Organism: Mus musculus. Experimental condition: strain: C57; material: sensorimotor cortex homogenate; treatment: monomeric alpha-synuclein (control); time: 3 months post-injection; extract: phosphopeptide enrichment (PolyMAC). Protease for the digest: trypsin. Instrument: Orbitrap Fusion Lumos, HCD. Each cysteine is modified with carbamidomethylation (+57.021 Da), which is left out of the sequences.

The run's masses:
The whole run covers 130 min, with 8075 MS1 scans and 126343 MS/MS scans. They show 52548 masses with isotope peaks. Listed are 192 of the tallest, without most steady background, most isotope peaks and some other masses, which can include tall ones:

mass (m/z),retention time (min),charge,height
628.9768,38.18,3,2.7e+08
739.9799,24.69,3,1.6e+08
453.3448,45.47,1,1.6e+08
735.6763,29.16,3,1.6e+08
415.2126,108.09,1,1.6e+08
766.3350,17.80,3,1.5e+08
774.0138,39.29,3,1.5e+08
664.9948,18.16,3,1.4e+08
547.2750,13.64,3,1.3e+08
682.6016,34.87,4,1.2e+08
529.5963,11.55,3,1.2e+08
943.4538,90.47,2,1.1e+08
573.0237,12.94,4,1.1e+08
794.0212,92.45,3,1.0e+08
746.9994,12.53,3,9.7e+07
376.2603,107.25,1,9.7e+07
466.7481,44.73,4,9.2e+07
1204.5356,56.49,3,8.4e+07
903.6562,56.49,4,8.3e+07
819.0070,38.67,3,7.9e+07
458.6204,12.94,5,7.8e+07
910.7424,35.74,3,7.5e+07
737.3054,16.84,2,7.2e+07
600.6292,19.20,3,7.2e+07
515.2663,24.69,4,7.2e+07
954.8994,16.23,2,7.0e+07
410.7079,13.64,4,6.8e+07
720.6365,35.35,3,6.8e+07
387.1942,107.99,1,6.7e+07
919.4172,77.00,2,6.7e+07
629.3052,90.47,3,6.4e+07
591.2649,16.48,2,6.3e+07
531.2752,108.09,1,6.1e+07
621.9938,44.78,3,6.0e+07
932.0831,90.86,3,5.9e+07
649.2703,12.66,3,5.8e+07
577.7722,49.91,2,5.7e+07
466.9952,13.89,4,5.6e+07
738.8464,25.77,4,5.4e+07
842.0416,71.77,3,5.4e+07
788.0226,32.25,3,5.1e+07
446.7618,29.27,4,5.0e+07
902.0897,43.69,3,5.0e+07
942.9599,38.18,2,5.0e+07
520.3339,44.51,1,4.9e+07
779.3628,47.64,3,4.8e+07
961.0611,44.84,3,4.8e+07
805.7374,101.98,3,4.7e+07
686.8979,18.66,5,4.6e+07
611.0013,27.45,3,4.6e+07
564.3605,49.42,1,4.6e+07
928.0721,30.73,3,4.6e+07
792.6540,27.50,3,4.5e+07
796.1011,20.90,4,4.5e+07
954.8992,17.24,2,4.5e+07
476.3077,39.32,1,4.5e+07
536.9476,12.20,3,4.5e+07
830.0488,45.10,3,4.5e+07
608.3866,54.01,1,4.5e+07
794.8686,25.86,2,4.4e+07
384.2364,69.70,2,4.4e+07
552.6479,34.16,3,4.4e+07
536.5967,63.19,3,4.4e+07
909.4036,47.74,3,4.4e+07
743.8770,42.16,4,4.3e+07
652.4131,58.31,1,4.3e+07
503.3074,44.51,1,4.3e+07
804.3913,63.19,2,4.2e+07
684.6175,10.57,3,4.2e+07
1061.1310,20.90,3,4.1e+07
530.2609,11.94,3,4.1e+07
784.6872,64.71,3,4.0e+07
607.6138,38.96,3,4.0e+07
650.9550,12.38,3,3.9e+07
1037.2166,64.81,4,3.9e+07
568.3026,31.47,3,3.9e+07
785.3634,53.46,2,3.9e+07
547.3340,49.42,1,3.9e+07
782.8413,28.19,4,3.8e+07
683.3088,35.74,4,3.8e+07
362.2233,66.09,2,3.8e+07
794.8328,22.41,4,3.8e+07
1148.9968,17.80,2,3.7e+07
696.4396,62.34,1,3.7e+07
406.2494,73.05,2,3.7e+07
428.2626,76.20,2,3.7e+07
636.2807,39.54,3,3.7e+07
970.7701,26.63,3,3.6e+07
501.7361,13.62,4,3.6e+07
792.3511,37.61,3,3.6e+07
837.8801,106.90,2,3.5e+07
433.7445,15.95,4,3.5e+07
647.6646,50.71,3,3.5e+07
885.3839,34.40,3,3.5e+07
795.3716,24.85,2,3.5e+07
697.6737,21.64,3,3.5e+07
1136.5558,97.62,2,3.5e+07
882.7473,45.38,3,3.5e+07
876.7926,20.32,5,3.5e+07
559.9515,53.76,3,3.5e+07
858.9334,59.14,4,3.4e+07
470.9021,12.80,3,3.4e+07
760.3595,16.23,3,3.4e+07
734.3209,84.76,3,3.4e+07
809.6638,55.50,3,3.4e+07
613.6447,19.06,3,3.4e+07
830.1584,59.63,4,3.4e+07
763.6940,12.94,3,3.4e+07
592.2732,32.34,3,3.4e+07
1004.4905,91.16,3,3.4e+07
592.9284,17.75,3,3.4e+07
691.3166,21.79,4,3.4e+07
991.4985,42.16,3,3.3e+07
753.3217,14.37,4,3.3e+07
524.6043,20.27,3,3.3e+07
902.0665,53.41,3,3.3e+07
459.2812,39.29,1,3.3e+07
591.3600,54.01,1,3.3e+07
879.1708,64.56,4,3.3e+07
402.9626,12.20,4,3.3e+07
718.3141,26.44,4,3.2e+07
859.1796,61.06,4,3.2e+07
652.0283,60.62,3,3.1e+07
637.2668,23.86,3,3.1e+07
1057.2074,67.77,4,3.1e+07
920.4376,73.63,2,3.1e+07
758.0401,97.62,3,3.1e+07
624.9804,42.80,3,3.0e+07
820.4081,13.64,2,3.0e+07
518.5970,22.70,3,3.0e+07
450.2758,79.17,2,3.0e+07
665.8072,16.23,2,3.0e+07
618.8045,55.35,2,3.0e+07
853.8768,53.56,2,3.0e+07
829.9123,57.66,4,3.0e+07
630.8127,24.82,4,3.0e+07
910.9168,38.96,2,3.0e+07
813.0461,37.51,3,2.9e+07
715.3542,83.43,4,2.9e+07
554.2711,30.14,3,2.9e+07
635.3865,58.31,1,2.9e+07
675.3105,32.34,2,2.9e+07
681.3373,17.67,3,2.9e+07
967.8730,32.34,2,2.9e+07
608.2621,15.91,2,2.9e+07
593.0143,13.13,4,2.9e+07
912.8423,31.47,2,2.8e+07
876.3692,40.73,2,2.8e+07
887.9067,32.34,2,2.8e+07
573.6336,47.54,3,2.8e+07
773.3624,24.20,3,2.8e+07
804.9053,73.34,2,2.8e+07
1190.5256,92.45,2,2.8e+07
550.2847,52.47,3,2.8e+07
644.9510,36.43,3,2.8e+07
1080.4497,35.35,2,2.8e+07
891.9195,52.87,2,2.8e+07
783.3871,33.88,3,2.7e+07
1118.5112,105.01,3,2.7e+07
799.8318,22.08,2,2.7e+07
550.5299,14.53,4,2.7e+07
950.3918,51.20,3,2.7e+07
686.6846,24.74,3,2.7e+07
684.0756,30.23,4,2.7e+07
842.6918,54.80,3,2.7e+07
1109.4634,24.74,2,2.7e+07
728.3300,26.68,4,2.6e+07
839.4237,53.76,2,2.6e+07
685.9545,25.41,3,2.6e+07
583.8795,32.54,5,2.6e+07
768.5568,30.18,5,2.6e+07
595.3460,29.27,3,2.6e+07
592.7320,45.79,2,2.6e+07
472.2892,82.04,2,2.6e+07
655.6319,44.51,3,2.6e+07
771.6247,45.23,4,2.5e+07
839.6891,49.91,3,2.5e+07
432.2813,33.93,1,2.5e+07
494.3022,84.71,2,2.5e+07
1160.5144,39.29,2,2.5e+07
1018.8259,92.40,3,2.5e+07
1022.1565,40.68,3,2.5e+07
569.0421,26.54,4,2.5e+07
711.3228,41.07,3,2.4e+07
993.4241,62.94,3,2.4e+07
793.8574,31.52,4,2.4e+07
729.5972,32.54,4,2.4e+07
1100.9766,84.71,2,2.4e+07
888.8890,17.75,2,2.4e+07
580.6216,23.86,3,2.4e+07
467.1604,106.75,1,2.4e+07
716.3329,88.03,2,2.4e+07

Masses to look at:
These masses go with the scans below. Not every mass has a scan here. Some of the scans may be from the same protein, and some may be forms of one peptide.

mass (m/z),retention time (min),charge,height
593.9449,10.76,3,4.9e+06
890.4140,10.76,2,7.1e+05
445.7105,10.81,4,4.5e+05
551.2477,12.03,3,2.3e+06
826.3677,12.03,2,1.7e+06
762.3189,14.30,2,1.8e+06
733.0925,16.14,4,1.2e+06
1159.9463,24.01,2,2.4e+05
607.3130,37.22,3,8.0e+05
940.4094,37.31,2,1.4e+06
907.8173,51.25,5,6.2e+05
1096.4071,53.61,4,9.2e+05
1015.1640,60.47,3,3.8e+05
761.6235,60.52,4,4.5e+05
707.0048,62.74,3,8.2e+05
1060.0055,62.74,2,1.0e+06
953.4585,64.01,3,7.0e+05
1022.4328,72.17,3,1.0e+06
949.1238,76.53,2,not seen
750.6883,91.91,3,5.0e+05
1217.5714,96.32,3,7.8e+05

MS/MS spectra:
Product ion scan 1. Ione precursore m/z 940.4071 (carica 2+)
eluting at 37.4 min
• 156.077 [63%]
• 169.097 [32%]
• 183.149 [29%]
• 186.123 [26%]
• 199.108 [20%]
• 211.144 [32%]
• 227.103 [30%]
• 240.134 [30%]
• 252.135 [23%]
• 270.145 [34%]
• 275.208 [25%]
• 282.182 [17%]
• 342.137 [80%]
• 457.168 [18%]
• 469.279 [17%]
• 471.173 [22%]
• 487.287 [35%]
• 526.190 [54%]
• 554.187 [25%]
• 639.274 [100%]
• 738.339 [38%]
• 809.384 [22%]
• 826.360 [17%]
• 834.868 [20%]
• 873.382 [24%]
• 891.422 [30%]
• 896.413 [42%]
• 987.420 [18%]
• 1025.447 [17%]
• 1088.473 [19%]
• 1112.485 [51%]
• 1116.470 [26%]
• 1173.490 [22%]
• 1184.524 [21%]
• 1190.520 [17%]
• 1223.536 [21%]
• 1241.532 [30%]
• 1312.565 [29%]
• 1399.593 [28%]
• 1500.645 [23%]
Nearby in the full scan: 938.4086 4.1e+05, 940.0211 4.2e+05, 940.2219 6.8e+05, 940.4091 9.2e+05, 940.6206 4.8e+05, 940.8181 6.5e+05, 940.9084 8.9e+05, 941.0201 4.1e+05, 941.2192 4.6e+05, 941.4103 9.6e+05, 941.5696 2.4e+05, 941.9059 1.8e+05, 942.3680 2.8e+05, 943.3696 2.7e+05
Leading candidate: LPATSAESESAVIS(ph)DGEH, 0.99
Source protein: Hydroxymethylglutaryl-coenzyme A synthase C-terminal domain-containing protein (Hmgcs1, Q3UJQ2)
Identified fragments: [(156.077, "y1"), (169.097, "PA internal"), (183.149, "a2"), (211.144, "b2"), (252.135, "PAT-H2O internal"), (270.145, "PAT internal"), (282.182, "b3"), (342.137, "y3"), (457.168, "y4"), (526.190, "y5-H3PO4"), (639.274, "y6-H3PO4"), (738.339, "y7-H3PO4"), (809.384, "y8-H3PO4"), (834.868, "y17-H3PO4²⁺"), (891.422, "p-H3PO4²⁺"), (896.413, "y9-H3PO4"), (1025.447, "y10-H3PO4"), (1112.485, "y11-H3PO4"), (1241.532, "y12-H3PO4"), (1312.565, "y13-H3PO4"), (1399.593, "y14-H3PO4"), (1500.645, "y15-H3PO4")]

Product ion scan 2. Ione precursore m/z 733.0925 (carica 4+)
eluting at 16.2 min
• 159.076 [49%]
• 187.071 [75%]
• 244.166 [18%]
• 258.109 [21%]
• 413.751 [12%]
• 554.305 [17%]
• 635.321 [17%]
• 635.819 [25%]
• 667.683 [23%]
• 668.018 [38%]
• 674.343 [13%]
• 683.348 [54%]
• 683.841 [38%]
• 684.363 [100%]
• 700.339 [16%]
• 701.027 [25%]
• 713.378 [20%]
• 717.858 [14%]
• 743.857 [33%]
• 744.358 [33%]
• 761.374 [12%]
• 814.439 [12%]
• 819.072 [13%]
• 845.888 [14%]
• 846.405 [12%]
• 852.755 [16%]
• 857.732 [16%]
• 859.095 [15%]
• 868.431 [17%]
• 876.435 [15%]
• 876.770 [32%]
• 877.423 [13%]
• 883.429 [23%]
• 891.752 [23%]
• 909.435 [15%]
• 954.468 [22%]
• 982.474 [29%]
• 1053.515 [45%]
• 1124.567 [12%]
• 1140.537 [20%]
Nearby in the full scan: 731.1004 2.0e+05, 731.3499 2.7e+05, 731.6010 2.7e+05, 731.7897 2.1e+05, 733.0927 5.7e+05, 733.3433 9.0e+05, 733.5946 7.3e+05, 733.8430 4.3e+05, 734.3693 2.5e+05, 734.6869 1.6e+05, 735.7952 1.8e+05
Leading candidate: GEATAERPGEAAVASSPS(ph)KANGQENGHVK, 0.55 or GEATAERPGEAAVASS(ph)PSKANGQENGHVK, 0.30
These differ only in where the modification sits.
Source protein: Myristoylated alanine-rich C-kinase substrate (Marcks, P26645)
Identified fragments (top candidate): [(159.076, "a2"), (187.071, "b2"), (258.109, "b3"), (554.305, "y5"), (674.343, "y13-H3PO4²⁺"), (683.348, "y6"), (717.858, "y14-H3PO4²⁺"), (761.374, "y15-H3PO4²⁺"), (845.888, "y16²⁺"), (857.732, "y25³⁺"), (868.431, "y8"), (982.474, "y9"), (1053.515, "y10"), (1140.537, "b12")]

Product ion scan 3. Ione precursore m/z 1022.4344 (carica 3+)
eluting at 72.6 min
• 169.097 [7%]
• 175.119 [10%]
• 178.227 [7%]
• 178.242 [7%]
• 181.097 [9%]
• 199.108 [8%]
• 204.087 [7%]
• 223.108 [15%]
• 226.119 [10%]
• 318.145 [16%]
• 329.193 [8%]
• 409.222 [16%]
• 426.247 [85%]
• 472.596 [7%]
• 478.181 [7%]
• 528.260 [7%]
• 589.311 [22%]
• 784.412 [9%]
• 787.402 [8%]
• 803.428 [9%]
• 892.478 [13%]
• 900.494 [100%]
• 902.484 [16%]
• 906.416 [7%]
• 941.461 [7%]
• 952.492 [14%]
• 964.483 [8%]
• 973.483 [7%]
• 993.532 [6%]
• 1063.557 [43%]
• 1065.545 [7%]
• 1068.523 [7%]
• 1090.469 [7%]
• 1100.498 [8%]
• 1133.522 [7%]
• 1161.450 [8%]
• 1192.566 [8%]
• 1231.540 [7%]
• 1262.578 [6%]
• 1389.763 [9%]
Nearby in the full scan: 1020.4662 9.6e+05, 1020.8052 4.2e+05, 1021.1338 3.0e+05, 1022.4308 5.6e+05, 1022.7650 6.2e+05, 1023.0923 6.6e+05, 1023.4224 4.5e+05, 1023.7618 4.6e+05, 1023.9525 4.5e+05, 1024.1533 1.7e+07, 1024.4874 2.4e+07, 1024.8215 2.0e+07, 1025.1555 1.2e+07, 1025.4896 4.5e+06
Leading candidate: YS(ph)PGYCSSDSPLDS(ph)PTKYPTLYPPGR, 0.45 or YSPGYCSSDS(ph)PLDS(ph)PTKYPTLYPPGR, 0.25 or YSPGYCS(ph)SDSPLDS(ph)PTKYPTLYPPGR, 0.05 or YSPGYCSS(ph)DSPLDS(ph)PTKYPTLYPPGR, 0.05
These differ only in where the modification sits.
Source protein: Diacylglycerol lipase-beta (Daglb, Q91WC9)
Identified fragments (top candidate): [(175.119, "y1"), (181.097, "PT-H2O internal"), (199.108, "PT internal"), (318.145, "PGY internal"), (329.193, "y3"), (409.222, "y4-NH3"), (426.247, "y4"), (589.311, "y5"), (787.402, "y14-H3PO4²⁺"), (892.478, "y16-H3PO4²⁺"), (900.494, "y8"), (941.461, "y16²⁺"), (1063.557, "y9"), (1389.763, "y12")]

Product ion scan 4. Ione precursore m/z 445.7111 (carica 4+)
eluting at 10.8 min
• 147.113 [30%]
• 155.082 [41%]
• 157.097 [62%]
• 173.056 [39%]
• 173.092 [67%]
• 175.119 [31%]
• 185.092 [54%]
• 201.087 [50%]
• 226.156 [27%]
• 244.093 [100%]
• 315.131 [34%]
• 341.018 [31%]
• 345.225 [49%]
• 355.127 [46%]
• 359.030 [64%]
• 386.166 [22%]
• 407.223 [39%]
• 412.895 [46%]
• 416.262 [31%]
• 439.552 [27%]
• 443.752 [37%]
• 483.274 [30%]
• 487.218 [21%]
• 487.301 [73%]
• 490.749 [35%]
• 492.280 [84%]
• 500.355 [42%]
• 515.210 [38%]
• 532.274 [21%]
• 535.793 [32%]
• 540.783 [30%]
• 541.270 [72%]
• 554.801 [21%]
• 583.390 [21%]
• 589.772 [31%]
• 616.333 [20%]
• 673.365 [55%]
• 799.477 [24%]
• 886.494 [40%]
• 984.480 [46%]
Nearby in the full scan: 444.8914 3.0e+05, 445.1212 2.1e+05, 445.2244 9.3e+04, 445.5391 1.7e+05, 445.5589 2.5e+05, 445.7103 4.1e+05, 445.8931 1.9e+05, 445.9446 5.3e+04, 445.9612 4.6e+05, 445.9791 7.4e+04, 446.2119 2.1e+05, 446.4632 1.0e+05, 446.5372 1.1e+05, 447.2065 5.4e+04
Leading candidate: AEDGAAPSPSSET(ph)PKKK, 0.85 or AEDGAAPSPSS(ph)ETPKKK, 0.10
These differ only in where the modification sits.
Source protein: Myristoylated alanine-rich C-kinase substrate (Marcks, P26645)
Identified fragments (top candidate): [(147.113, "y1"), (173.092, "a2"), (201.087, "b2"), (244.093, "DGA internal"), (315.131, "DGAA internal"), (355.127, "b4-H2O"), (443.752, "y8-H3PO4²⁺"), (487.218, "a6"), (492.280, "y9-H3PO4²⁺"), (500.355, "y4"), (515.210, "b6"), (535.793, "y10-H3PO4²⁺"), (541.270, "y9²⁺"), (583.390, "y5-H3PO4"), (886.494, "y8-H3PO4"), (984.480, "y8")]

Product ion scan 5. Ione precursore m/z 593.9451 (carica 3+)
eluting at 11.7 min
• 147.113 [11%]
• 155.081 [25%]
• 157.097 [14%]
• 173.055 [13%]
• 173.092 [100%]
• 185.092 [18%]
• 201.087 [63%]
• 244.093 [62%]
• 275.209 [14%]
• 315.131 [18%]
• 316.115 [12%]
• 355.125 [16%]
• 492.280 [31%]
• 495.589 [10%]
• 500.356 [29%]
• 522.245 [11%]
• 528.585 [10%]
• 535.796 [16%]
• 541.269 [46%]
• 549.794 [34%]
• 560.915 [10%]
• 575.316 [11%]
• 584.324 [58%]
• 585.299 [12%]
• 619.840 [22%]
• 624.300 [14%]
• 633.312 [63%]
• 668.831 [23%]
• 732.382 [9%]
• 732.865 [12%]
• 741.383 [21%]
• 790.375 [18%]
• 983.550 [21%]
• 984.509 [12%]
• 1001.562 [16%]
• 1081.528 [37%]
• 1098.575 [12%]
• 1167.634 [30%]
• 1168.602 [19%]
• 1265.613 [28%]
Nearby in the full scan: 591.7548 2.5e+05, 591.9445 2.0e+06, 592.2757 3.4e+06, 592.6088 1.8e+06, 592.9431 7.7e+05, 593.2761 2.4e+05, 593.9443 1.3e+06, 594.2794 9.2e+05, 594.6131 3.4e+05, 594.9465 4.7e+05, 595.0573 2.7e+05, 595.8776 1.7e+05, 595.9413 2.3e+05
The same neutral mass as scan 4, in a different charge state. Shared peaks include that scan's b2, y1, y4 and y9²⁺.
Leading candidate: AEDGAAPSPSSET(ph)PKKK, 0.70 or AEDGAAPSPSS(ph)ETPKKK, 0.20 or AEDGAAPSPS(ph)SETPKKK, 0.10
These differ only in where the modification sits.
Source protein: Myristoylated alanine-rich C-kinase substrate (Marcks, P26645)
Identified fragments (top candidate): [(147.113, "y1"), (157.097, "PS-CO internal"), (173.055, "DG internal"), (173.092, "a2"), (185.092, "PS internal"), (201.087, "b2"), (244.093, "DGA internal"), (275.209, "y2"), (315.131, "DGAA internal"), (316.115, "b3"), (355.125, "b4-H2O"), (492.280, "y9-H3PO4²⁺"), (500.356, "y4"), (535.796, "y10-H3PO4²⁺"), (541.269, "y9²⁺"), (584.324, "y11-H3PO4²⁺"), (619.840, "y12-H3PO4²⁺"), (624.300, "y11-H2O²⁺"), (633.312, "y11²⁺"), (668.831, "y12²⁺"), (732.865, "y14²⁺"), (741.383, "y15-H3PO4²⁺"), (790.375, "y15²⁺"), (983.550, "y9-H3PO4"), (1081.528, "y9"), (1167.634, "y11-H3PO4"), (1265.613, "y11")]

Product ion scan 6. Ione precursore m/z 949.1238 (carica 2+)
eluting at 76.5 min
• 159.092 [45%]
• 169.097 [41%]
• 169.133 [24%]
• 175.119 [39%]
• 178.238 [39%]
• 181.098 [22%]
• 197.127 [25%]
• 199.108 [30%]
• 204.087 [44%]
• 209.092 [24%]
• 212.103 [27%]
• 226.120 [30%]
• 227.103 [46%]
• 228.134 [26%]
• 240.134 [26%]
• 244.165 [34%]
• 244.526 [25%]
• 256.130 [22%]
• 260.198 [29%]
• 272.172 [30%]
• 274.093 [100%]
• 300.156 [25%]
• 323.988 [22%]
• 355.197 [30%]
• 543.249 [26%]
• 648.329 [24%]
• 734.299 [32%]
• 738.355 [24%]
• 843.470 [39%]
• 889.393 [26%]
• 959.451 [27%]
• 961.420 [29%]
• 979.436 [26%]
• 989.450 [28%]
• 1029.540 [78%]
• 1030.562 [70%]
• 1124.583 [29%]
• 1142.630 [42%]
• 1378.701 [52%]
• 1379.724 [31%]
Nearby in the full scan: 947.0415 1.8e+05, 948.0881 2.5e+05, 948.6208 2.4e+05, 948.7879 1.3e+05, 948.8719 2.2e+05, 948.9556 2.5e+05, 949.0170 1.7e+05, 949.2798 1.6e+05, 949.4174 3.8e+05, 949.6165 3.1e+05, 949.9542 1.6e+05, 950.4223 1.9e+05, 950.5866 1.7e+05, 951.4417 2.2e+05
Leading candidate: unassigned

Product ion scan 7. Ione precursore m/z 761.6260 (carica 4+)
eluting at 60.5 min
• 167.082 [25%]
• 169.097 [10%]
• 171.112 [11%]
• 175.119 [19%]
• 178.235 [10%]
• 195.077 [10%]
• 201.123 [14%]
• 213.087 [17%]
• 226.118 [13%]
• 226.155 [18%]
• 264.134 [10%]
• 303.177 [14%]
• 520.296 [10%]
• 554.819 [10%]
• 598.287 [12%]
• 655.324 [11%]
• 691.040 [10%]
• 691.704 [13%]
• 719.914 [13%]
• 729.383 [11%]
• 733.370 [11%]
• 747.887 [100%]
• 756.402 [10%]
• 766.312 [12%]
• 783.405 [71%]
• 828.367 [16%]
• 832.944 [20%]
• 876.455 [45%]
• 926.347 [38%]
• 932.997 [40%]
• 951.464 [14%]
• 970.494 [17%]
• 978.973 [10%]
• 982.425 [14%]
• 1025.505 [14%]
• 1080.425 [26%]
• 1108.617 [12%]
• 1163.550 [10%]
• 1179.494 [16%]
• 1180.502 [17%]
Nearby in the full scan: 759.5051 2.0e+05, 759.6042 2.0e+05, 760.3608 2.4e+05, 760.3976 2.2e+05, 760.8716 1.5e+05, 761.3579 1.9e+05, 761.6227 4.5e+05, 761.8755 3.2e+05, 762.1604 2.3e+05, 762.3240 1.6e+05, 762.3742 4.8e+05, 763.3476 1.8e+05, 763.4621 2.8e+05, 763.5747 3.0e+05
Leading candidate: RLS(ph)EEACPGVLSVAPTVTQPPGREEQR, 0.90
Source protein: A-kinase anchor protein 1, mitochondrial (Akap1, O08715)
Identified fragments: [(169.097, "AP internal"), (171.112, "VA internal"), (175.119, "y1"), (201.123, "LS internal"), (226.118, "QP internal"), (303.177, "y2"), (747.887, "y13²⁺"), (766.312, "b6"), (783.405, "y14²⁺"), (828.367, "b7-H3PO4"), (832.944, "y15²⁺"), (876.455, "y16²⁺"), (926.347, "b7"), (932.997, "y17²⁺"), (951.464, "y8-NH3"), (1080.425, "b9"), (1179.494, "b10"), (1180.502, "b10 13C")]

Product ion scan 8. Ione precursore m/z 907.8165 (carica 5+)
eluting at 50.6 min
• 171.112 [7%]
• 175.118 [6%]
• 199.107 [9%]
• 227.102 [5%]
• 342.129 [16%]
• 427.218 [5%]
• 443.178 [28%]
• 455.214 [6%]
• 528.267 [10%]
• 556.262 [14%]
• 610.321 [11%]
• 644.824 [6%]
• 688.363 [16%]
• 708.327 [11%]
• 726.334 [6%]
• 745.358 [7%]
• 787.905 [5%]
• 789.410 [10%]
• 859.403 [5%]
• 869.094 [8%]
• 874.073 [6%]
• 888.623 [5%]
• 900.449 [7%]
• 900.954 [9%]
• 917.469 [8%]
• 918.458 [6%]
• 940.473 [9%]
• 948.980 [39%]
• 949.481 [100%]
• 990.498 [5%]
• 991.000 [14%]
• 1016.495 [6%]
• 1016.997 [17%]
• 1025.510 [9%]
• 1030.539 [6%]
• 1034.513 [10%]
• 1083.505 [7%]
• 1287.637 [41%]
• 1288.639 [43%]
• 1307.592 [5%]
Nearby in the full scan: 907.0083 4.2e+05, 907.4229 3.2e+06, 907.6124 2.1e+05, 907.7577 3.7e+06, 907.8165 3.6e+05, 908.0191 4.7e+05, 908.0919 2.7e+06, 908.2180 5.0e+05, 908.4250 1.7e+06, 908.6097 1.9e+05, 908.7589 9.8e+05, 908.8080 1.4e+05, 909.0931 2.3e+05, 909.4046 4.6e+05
Leading candidate: LHPDPGTWESFLENFMDGKVSYGSWY(ph)QHVKEWWELR at M+1, 0.20 or LHPDPGTWESFLENFMDGKVSY(ph)GSWYQHVKEWWELR at M+1, 0.15 or LHPDPGTWES(ph)FLENFMDGKVSYGSWYQHVKEWWELR at M+1, 0.05 or LHPDPGTWESFLENFMDGKVS(ph)YGSWYQHVKEWWELR at M+1, 0.05
These differ only in where the modification sits.
Source protein: Sulfotransferase 1A1 (Sult1a1, P52840), if the peptide is right
Identified fragments (top candidate): [(175.118, "y1"), (789.410, "y5"), (900.449, "y6-H2O"), (918.458, "y6")]

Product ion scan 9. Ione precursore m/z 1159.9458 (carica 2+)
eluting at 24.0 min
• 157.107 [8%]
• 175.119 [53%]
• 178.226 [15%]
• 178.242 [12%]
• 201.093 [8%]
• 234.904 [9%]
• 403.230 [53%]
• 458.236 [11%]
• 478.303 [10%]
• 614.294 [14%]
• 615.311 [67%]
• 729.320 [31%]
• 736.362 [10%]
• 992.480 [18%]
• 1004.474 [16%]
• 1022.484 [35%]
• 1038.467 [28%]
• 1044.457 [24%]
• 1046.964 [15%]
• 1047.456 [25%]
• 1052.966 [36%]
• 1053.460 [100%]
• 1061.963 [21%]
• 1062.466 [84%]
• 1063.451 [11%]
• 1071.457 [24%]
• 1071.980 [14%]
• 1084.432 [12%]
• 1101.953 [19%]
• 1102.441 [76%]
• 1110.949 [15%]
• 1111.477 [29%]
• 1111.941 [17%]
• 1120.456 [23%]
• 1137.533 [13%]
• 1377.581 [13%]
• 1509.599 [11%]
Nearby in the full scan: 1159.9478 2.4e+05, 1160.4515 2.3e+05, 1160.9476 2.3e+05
Leading candidate: TEARSS(ph)DEENGPPSS(ph)PDLDR, 0.45 or TEARS(ph)SDEENGPPSS(ph)PDLDR, 0.35
These differ only in where the modification sits.
Source protein: Proline-rich AKT1 substrate 1 (Akt1s1, Q9D1F4), if the peptide is right
Identified fragments (top candidate): [(157.107, "y1-H2O"), (175.119, "y1"), (403.230, "y3"), (458.236, "b4"), (614.294, "b6-H3PO4"), (615.311, "y5"), (729.320, "b7-H3PO4"), (1022.484, "y10-H3PO4"), (1063.451, "y9"), (1102.441, "y10-H2O"), (1110.949, "p-H3PO4²⁺"), (1120.456, "y10")]

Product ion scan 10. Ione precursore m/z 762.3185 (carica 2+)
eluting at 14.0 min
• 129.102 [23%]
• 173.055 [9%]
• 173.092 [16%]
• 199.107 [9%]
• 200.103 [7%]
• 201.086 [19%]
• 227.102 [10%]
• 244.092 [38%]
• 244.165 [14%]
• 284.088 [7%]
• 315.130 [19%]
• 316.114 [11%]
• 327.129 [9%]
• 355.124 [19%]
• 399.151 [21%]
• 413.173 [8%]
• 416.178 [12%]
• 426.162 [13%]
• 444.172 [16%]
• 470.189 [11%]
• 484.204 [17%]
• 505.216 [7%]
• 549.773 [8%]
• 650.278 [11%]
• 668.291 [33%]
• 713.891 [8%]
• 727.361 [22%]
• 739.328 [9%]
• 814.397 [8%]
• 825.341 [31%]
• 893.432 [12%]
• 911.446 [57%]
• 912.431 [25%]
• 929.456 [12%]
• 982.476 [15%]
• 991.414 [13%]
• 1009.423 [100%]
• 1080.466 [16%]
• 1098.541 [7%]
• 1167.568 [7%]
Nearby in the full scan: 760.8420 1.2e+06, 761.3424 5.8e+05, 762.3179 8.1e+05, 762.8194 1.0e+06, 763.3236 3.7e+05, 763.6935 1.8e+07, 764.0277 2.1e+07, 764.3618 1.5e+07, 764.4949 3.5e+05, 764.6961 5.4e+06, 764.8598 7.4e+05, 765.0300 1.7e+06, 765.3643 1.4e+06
Against scan 4, this peptide measures about 256.19 Da lighter. Shared peaks include that scan's b2. Moved by the same mass, divided by the ion's charge: scan 4's y4 to 244.165 (y2 here), y9²⁺ to 413.173 (y7²⁺ here).
Leading candidate: AEDGAAPSPSSET(ph)PK, 0.65 or AEDGAAPSPSS(ph)ETPK, 0.20 or AEDGAAPSPS(ph)SETPK, 0.10
These differ only in where the modification sits.
Source protein: Myristoylated alanine-rich C-kinase substrate (Marcks, P26645)
Identified fragments (top candidate): [(129.102, "y1-H2O"), (173.055, "DG internal"), (173.092, "a2"), (200.103, "GAA internal"), (201.086, "b2"), (244.092, "DGA internal"), (244.165, "y2"), (315.130, "DGAA internal"), (316.114, "b3"), (355.124, "b4-H2O"), (413.173, "y7²⁺"), (416.178, "a5"), (426.162, "b5-H2O"), (444.172, "b5"), (505.216, "y9²⁺"), (727.361, "y7-H3PO4"), (814.397, "y8-H3PO4"), (825.341, "y7"), (911.446, "y9-H3PO4"), (982.476, "y10-H3PO4"), (991.414, "y9-H2O"), (1009.423, "y9"), (1080.466, "y10")]

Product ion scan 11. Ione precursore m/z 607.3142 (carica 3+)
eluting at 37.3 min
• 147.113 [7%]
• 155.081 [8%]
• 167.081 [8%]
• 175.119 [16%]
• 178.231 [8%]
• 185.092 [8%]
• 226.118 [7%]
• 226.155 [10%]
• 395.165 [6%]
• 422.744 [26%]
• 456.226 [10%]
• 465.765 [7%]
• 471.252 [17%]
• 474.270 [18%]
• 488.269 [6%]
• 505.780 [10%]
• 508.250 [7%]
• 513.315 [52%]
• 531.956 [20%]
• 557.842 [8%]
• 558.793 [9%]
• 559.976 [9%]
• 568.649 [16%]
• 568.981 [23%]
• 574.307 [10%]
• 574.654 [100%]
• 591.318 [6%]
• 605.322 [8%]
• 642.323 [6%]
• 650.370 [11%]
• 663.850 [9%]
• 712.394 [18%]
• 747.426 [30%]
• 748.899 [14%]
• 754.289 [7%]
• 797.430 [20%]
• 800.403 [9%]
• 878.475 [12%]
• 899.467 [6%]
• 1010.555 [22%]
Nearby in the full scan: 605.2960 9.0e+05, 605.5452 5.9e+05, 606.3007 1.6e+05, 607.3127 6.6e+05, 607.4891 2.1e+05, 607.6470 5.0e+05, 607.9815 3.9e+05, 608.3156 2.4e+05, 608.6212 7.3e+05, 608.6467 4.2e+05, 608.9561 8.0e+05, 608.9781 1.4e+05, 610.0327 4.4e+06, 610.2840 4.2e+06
Leading candidate: KPGLSQTPS(ph)PPHPQLR, 0.99
Source protein: Cortactin-binding protein 2 (Cttnbp2, B9EJA2)
Identified fragments: [(155.081, "PG internal"), (175.119, "y1"), (226.118, "PQ internal"), (226.155, "b2"), (422.744, "y7²⁺"), (488.269, "b10-H3PO4²⁺"), (505.780, "y9-H3PO4²⁺"), (513.315, "y4"), (574.654, "p-H3PO4³⁺"), (605.322, "b12-H3PO4²⁺"), (650.370, "y5"), (663.850, "y12-H3PO4²⁺"), (712.394, "b7"), (747.426, "y6"), (748.899, "y14-H3PO4²⁺"), (797.430, "y15-H3PO4²⁺"), (878.475, "b9-H3PO4"), (1010.555, "y9-H3PO4")]

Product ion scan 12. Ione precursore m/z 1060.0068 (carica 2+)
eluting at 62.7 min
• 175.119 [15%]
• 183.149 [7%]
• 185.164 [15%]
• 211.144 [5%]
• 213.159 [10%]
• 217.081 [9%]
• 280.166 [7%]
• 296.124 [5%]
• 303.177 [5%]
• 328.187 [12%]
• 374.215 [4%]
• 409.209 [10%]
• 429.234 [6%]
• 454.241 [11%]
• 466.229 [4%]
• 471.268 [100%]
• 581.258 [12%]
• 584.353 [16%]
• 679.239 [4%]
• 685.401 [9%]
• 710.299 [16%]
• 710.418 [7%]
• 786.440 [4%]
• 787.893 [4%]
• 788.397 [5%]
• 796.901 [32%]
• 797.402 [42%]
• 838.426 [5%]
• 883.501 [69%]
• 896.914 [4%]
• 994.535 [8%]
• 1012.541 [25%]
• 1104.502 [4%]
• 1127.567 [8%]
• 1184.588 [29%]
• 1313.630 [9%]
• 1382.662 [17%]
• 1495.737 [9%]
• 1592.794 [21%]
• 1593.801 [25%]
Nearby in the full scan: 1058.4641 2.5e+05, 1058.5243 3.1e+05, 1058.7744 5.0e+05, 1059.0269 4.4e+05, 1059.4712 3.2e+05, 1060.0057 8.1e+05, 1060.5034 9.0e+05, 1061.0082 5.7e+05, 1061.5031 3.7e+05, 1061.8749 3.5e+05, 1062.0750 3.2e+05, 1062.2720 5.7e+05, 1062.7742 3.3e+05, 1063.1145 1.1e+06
Leading candidate: VLDTPLS(ph)EGDEPTTLPAQR, 0.99
Source protein: Spectrin beta chain (Sptb, Q3UGX2)
Identified fragments: [(175.119, "y1"), (183.149, "PL-CO internal"), (185.164, "a2"), (211.144, "PL internal"), (213.159, "b2"), (217.081, "DT internal"), (303.177, "y2"), (328.187, "b3"), (374.215, "y3"), (429.234, "b4"), (454.241, "y4-NH3"), (471.268, "y4"), (584.353, "y5"), (685.401, "y6"), (786.440, "y7"), (796.901, "y15-H3PO4²⁺"), (797.402, "y15-H3PO4²⁺ 13C"), (883.501, "y8"), (994.535, "y9-H2O"), (1012.541, "y9"), (1127.567, "y10"), (1184.588, "y11"), (1313.630, "y12"), (1382.662, "y13-H3PO4"), (1495.737, "y14-H3PO4"), (1592.794, "y15-H3PO4"), (1593.801, "y15-H3PO4 13C")]

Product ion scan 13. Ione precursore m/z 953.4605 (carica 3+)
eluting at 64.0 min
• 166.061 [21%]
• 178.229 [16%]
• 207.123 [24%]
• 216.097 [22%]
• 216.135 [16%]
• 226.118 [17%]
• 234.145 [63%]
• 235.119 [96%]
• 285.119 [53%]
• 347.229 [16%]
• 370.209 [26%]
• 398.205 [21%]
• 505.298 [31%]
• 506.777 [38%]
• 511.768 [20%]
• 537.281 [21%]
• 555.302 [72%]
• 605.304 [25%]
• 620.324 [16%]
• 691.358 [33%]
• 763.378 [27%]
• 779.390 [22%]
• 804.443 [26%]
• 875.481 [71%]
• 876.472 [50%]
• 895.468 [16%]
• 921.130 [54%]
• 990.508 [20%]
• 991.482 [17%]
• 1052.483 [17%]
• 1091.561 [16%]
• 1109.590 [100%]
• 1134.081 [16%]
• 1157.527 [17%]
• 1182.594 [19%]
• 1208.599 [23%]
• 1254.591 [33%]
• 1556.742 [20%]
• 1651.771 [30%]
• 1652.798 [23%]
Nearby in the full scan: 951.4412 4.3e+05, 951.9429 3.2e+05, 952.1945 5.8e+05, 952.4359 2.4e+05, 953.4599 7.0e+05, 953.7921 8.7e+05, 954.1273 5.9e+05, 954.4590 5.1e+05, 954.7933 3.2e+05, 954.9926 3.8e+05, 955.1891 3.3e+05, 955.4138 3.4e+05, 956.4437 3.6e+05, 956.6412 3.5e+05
Leading candidate: SQS(ph)LPHSATVTLSGTSDPHALADSALSK, 0.50 or SQSLPHS(ph)ATVTLSGTSDPHALADSALSK, 0.15 or SQSLPHSATVT(ph)LSGTSDPHALADSALSK, 0.10 or SQSLPHSAT(ph)VTLSGTSDPHALADSALSK, 0.05
These differ only in where the modification sits.
Source protein: TBC1 domain family member 22A (Tbc1d22a, Q8R5A6), if the peptide is right
Identified fragments (top candidate): [(207.123, "PH-CO internal"), (216.097, "b2"), (216.135, "y2-H2O"), (234.145, "y2"), (235.119, "PH internal"), (285.119, "b3-H3PO4"), (347.229, "y3"), (398.205, "b4-H3PO4"), (505.298, "y5"), (506.777, "y10²⁺"), (555.302, "y11²⁺"), (605.304, "PHALAD internal"), (620.324, "y6"), (691.358, "y7"), (804.443, "y8"), (875.481, "y9"), (990.508, "b10-H3PO4"), (1109.590, "y11"), (1556.742, "y16"), (1651.771, "b17-H3PO4"), (1652.798, "y17-NH3")]

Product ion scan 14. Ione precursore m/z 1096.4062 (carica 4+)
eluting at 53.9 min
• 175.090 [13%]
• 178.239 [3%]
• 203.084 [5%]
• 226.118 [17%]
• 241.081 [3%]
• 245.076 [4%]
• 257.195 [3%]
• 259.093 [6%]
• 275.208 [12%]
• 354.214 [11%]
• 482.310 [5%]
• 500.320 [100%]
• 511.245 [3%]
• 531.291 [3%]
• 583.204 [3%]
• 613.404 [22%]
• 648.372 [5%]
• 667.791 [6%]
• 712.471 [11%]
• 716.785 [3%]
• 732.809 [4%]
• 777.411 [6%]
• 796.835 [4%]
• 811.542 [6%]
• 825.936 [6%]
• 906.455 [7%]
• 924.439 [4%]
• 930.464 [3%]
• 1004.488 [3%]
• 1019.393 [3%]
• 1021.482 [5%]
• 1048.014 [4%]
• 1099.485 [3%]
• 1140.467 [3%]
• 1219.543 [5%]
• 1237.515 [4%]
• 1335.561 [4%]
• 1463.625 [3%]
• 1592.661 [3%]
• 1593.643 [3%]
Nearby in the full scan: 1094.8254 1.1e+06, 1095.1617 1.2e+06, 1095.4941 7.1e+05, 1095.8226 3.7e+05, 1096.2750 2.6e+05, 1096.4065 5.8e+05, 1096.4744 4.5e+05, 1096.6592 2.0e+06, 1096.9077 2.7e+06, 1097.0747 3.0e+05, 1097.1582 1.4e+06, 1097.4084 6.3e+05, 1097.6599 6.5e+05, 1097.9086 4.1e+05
Leading candidate: MAPPPKEVEEDS(ph)EDEEMS(ph)EDEDDS(ph)S(ph)GEEEVVIPQKK, 0.40
Source protein: Nucleolin (Ncl, P09405), if the peptide is right
Identified fragments: [(175.090, "a2"), (203.084, "b2"), (226.118, "PQ internal"), (241.081, "EE-H2O internal"), (245.076, "ED internal"), (257.195, "y2-H2O"), (259.093, "EE internal"), (275.208, "y2"), (354.214, "PQK internal"), (482.310, "y4-H2O"), (500.320, "y4"), (613.404, "y5"), (648.372, "PPPKEV internal"), (712.471, "y6"), (811.542, "y7")]

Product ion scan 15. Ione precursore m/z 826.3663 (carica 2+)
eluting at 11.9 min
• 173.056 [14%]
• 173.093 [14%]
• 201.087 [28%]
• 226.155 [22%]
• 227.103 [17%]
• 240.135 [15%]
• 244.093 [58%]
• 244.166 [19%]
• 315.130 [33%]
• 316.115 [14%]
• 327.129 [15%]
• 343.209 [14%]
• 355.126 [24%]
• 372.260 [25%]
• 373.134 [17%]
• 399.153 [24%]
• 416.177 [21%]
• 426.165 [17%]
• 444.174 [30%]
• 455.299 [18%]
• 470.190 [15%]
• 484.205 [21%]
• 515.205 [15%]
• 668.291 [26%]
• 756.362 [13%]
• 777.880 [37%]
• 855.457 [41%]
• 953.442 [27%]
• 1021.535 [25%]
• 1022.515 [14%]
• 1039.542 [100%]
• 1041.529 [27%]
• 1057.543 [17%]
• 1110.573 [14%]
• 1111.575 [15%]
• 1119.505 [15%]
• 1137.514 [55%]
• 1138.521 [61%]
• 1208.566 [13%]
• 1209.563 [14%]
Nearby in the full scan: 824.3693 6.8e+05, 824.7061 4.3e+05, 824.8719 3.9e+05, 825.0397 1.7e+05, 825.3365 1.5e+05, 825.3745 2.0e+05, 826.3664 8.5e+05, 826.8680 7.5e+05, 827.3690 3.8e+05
Against scan 4, the neutral mass is about 128.10 Da lighter. Shared peaks include scan 4's b2 and b6. Shifted by that mass: that scan's y4 to 372.260 (y3 here).
Leading candidate: AEDGAAPSPSSET(ph)PKK, 0.90 or AEDGAAPSPSS(ph)ETPKK, 0.05
These differ only in where the modification sits.
Source protein: Myristoylated alanine-rich C-kinase substrate (Marcks, P26645)
Identified fragments (top candidate): [(173.056, "DG internal"), (173.093, "a2"), (201.087, "b2"), (226.155, "PK internal"), (240.135, "AAP internal"), (244.093, "DGA internal"), (315.130, "DGAA internal"), (316.115, "b3"), (355.126, "b4-H2O"), (372.260, "y3"), (373.134, "b4"), (416.177, "a5"), (426.165, "b5-H2O"), (444.174, "b5"), (455.299, "y4-H3PO4"), (515.205, "b6"), (855.457, "y8-H3PO4"), (953.442, "y8"), (1039.542, "y10-H3PO4"), (1110.573, "y11-H3PO4"), (1111.575, "y11-H3PO4 13C"), (1119.505, "y10-H2O"), (1137.514, "y10"), (1138.521, "y10 13C"), (1208.566, "y11"), (1209.563, "y11 13C")]

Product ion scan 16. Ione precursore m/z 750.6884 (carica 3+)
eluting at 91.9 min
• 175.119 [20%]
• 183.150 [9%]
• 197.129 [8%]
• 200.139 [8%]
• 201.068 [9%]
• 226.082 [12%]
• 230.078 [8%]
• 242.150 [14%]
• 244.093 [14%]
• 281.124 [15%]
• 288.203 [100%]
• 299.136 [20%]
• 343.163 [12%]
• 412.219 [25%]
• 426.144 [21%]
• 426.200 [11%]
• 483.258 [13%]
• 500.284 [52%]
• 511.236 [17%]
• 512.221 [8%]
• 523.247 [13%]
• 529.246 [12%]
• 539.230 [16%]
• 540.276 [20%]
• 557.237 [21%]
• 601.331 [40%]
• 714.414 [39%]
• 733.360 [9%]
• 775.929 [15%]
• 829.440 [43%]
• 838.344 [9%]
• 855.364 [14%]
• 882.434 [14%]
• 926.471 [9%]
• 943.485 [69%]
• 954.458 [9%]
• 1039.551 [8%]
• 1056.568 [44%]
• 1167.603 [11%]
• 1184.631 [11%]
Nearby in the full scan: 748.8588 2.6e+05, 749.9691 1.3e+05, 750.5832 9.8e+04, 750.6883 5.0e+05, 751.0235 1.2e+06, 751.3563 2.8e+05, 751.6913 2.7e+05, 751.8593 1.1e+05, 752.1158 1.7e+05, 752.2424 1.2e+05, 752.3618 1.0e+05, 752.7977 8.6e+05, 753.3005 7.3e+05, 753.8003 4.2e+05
Leading candidate: ENMS(ph)LPSNLQLNDLTPDLR, 0.75 or ENMSLPS(ph)NLQLNDLTPDLR, 0.20
These differ only in where the modification sits.
Source protein: Transmembrane protein 25 (Tmem25, Q9DCF1)
Identified fragments (top candidate): [(175.119, "y1"), (226.082, "b2-H2O"), (230.078, "ND internal"), (242.150, "LQ internal"), (244.093, "b2"), (281.124, "PSN-H2O internal"), (288.203, "y2"), (299.136, "PSN internal"), (343.163, "LND internal"), (412.219, "LPSN internal"), (483.258, "y4-NH3"), (500.284, "y4"), (540.276, "PSNLQ internal"), (557.237, "b5-H3PO4"), (601.331, "y5"), (714.414, "y6"), (829.440, "y7"), (855.364, "b8-H3PO4"), (943.485, "y8"), (1039.551, "y9-NH3"), (1056.568, "y9"), (1167.603, "y10-NH3"), (1184.631, "y10")]

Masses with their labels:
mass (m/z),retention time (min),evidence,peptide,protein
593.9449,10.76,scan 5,AEDGAAPSPSSET(ph)PKKK (site uncertain),Marcks
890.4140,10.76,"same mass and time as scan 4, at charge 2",AEDGAAPSPSSET(ph)PKKK (site uncertain),Marcks
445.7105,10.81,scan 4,AEDGAAPSPSSET(ph)PKKK (site uncertain),Marcks
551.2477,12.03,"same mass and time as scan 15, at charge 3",AEDGAAPSPSSET(ph)PKK (site uncertain),Marcks
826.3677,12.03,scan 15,AEDGAAPSPSSET(ph)PKK (site uncertain),Marcks
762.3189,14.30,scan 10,AEDGAAPSPSSET(ph)PK (site uncertain),Marcks
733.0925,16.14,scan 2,GEATAERPGEAAVASSPS(ph)KANGQENGHVK (site uncertain),Marcks
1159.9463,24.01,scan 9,TEARSS(ph)DEENGPPSS(ph)PDLDR (only a guess),"Akt1s1, if the peptide is right"
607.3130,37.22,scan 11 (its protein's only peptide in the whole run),KPGLSQTPS(ph)PPHPQLR,Cttnbp2 (rests on one peptide)
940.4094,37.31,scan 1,LPATSAESESAVIS(ph)DGEH,Hmgcs1
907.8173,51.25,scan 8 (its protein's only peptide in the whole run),LHPDPGTWESFLENFMDGKVSYGSWY(ph)QHVKEWWELR at M+1 (only a guess),"Sult1a1, if the peptide is right (rests on one peptide)"
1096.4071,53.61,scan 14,MAPPPKEVEEDS(ph)EDEEMS(ph)EDEDDS(ph)S(ph)GEEEVVIPQKK (only a guess),"Ncl, if the peptide is right"
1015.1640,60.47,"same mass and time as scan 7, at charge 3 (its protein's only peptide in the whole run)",RLS(ph)EEACPGVLSVAPTVTQPPGREEQR,Akap1 (rests on one peptide)
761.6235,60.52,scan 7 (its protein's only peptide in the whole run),RLS(ph)EEACPGVLSVAPTVTQPPGREEQR,Akap1 (rests on one peptide)
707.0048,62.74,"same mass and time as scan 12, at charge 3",VLDTPLS(ph)EGDEPTTLPAQR,Sptb
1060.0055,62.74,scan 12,VLDTPLS(ph)EGDEPTTLPAQR,Sptb
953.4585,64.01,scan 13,SQS(ph)LPHSATVTLSGTSDPHALADSALSK (uncertain),"Tbc1d22a, if the peptide is right"
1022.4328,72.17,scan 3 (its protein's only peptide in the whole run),YS(ph)PGYCSSDSPLDS(ph)PTKYPTLYPPGR (site uncertain),Daglb (rests on one peptide)
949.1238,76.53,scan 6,unassigned,-
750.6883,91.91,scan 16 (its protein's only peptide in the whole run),ENMS(ph)LPSNLQLNDLTPDLR (site uncertain),Tmem25 (rests on one peptide)
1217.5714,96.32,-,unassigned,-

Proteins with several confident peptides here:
- Scans 2, 4, 5, 10 and 15: 4 peptides of Myristoylated alanine-rich C-kinase substrate (Marcks, P26645). These scans cover residues 12-40 and 131-147 of its 309 residues.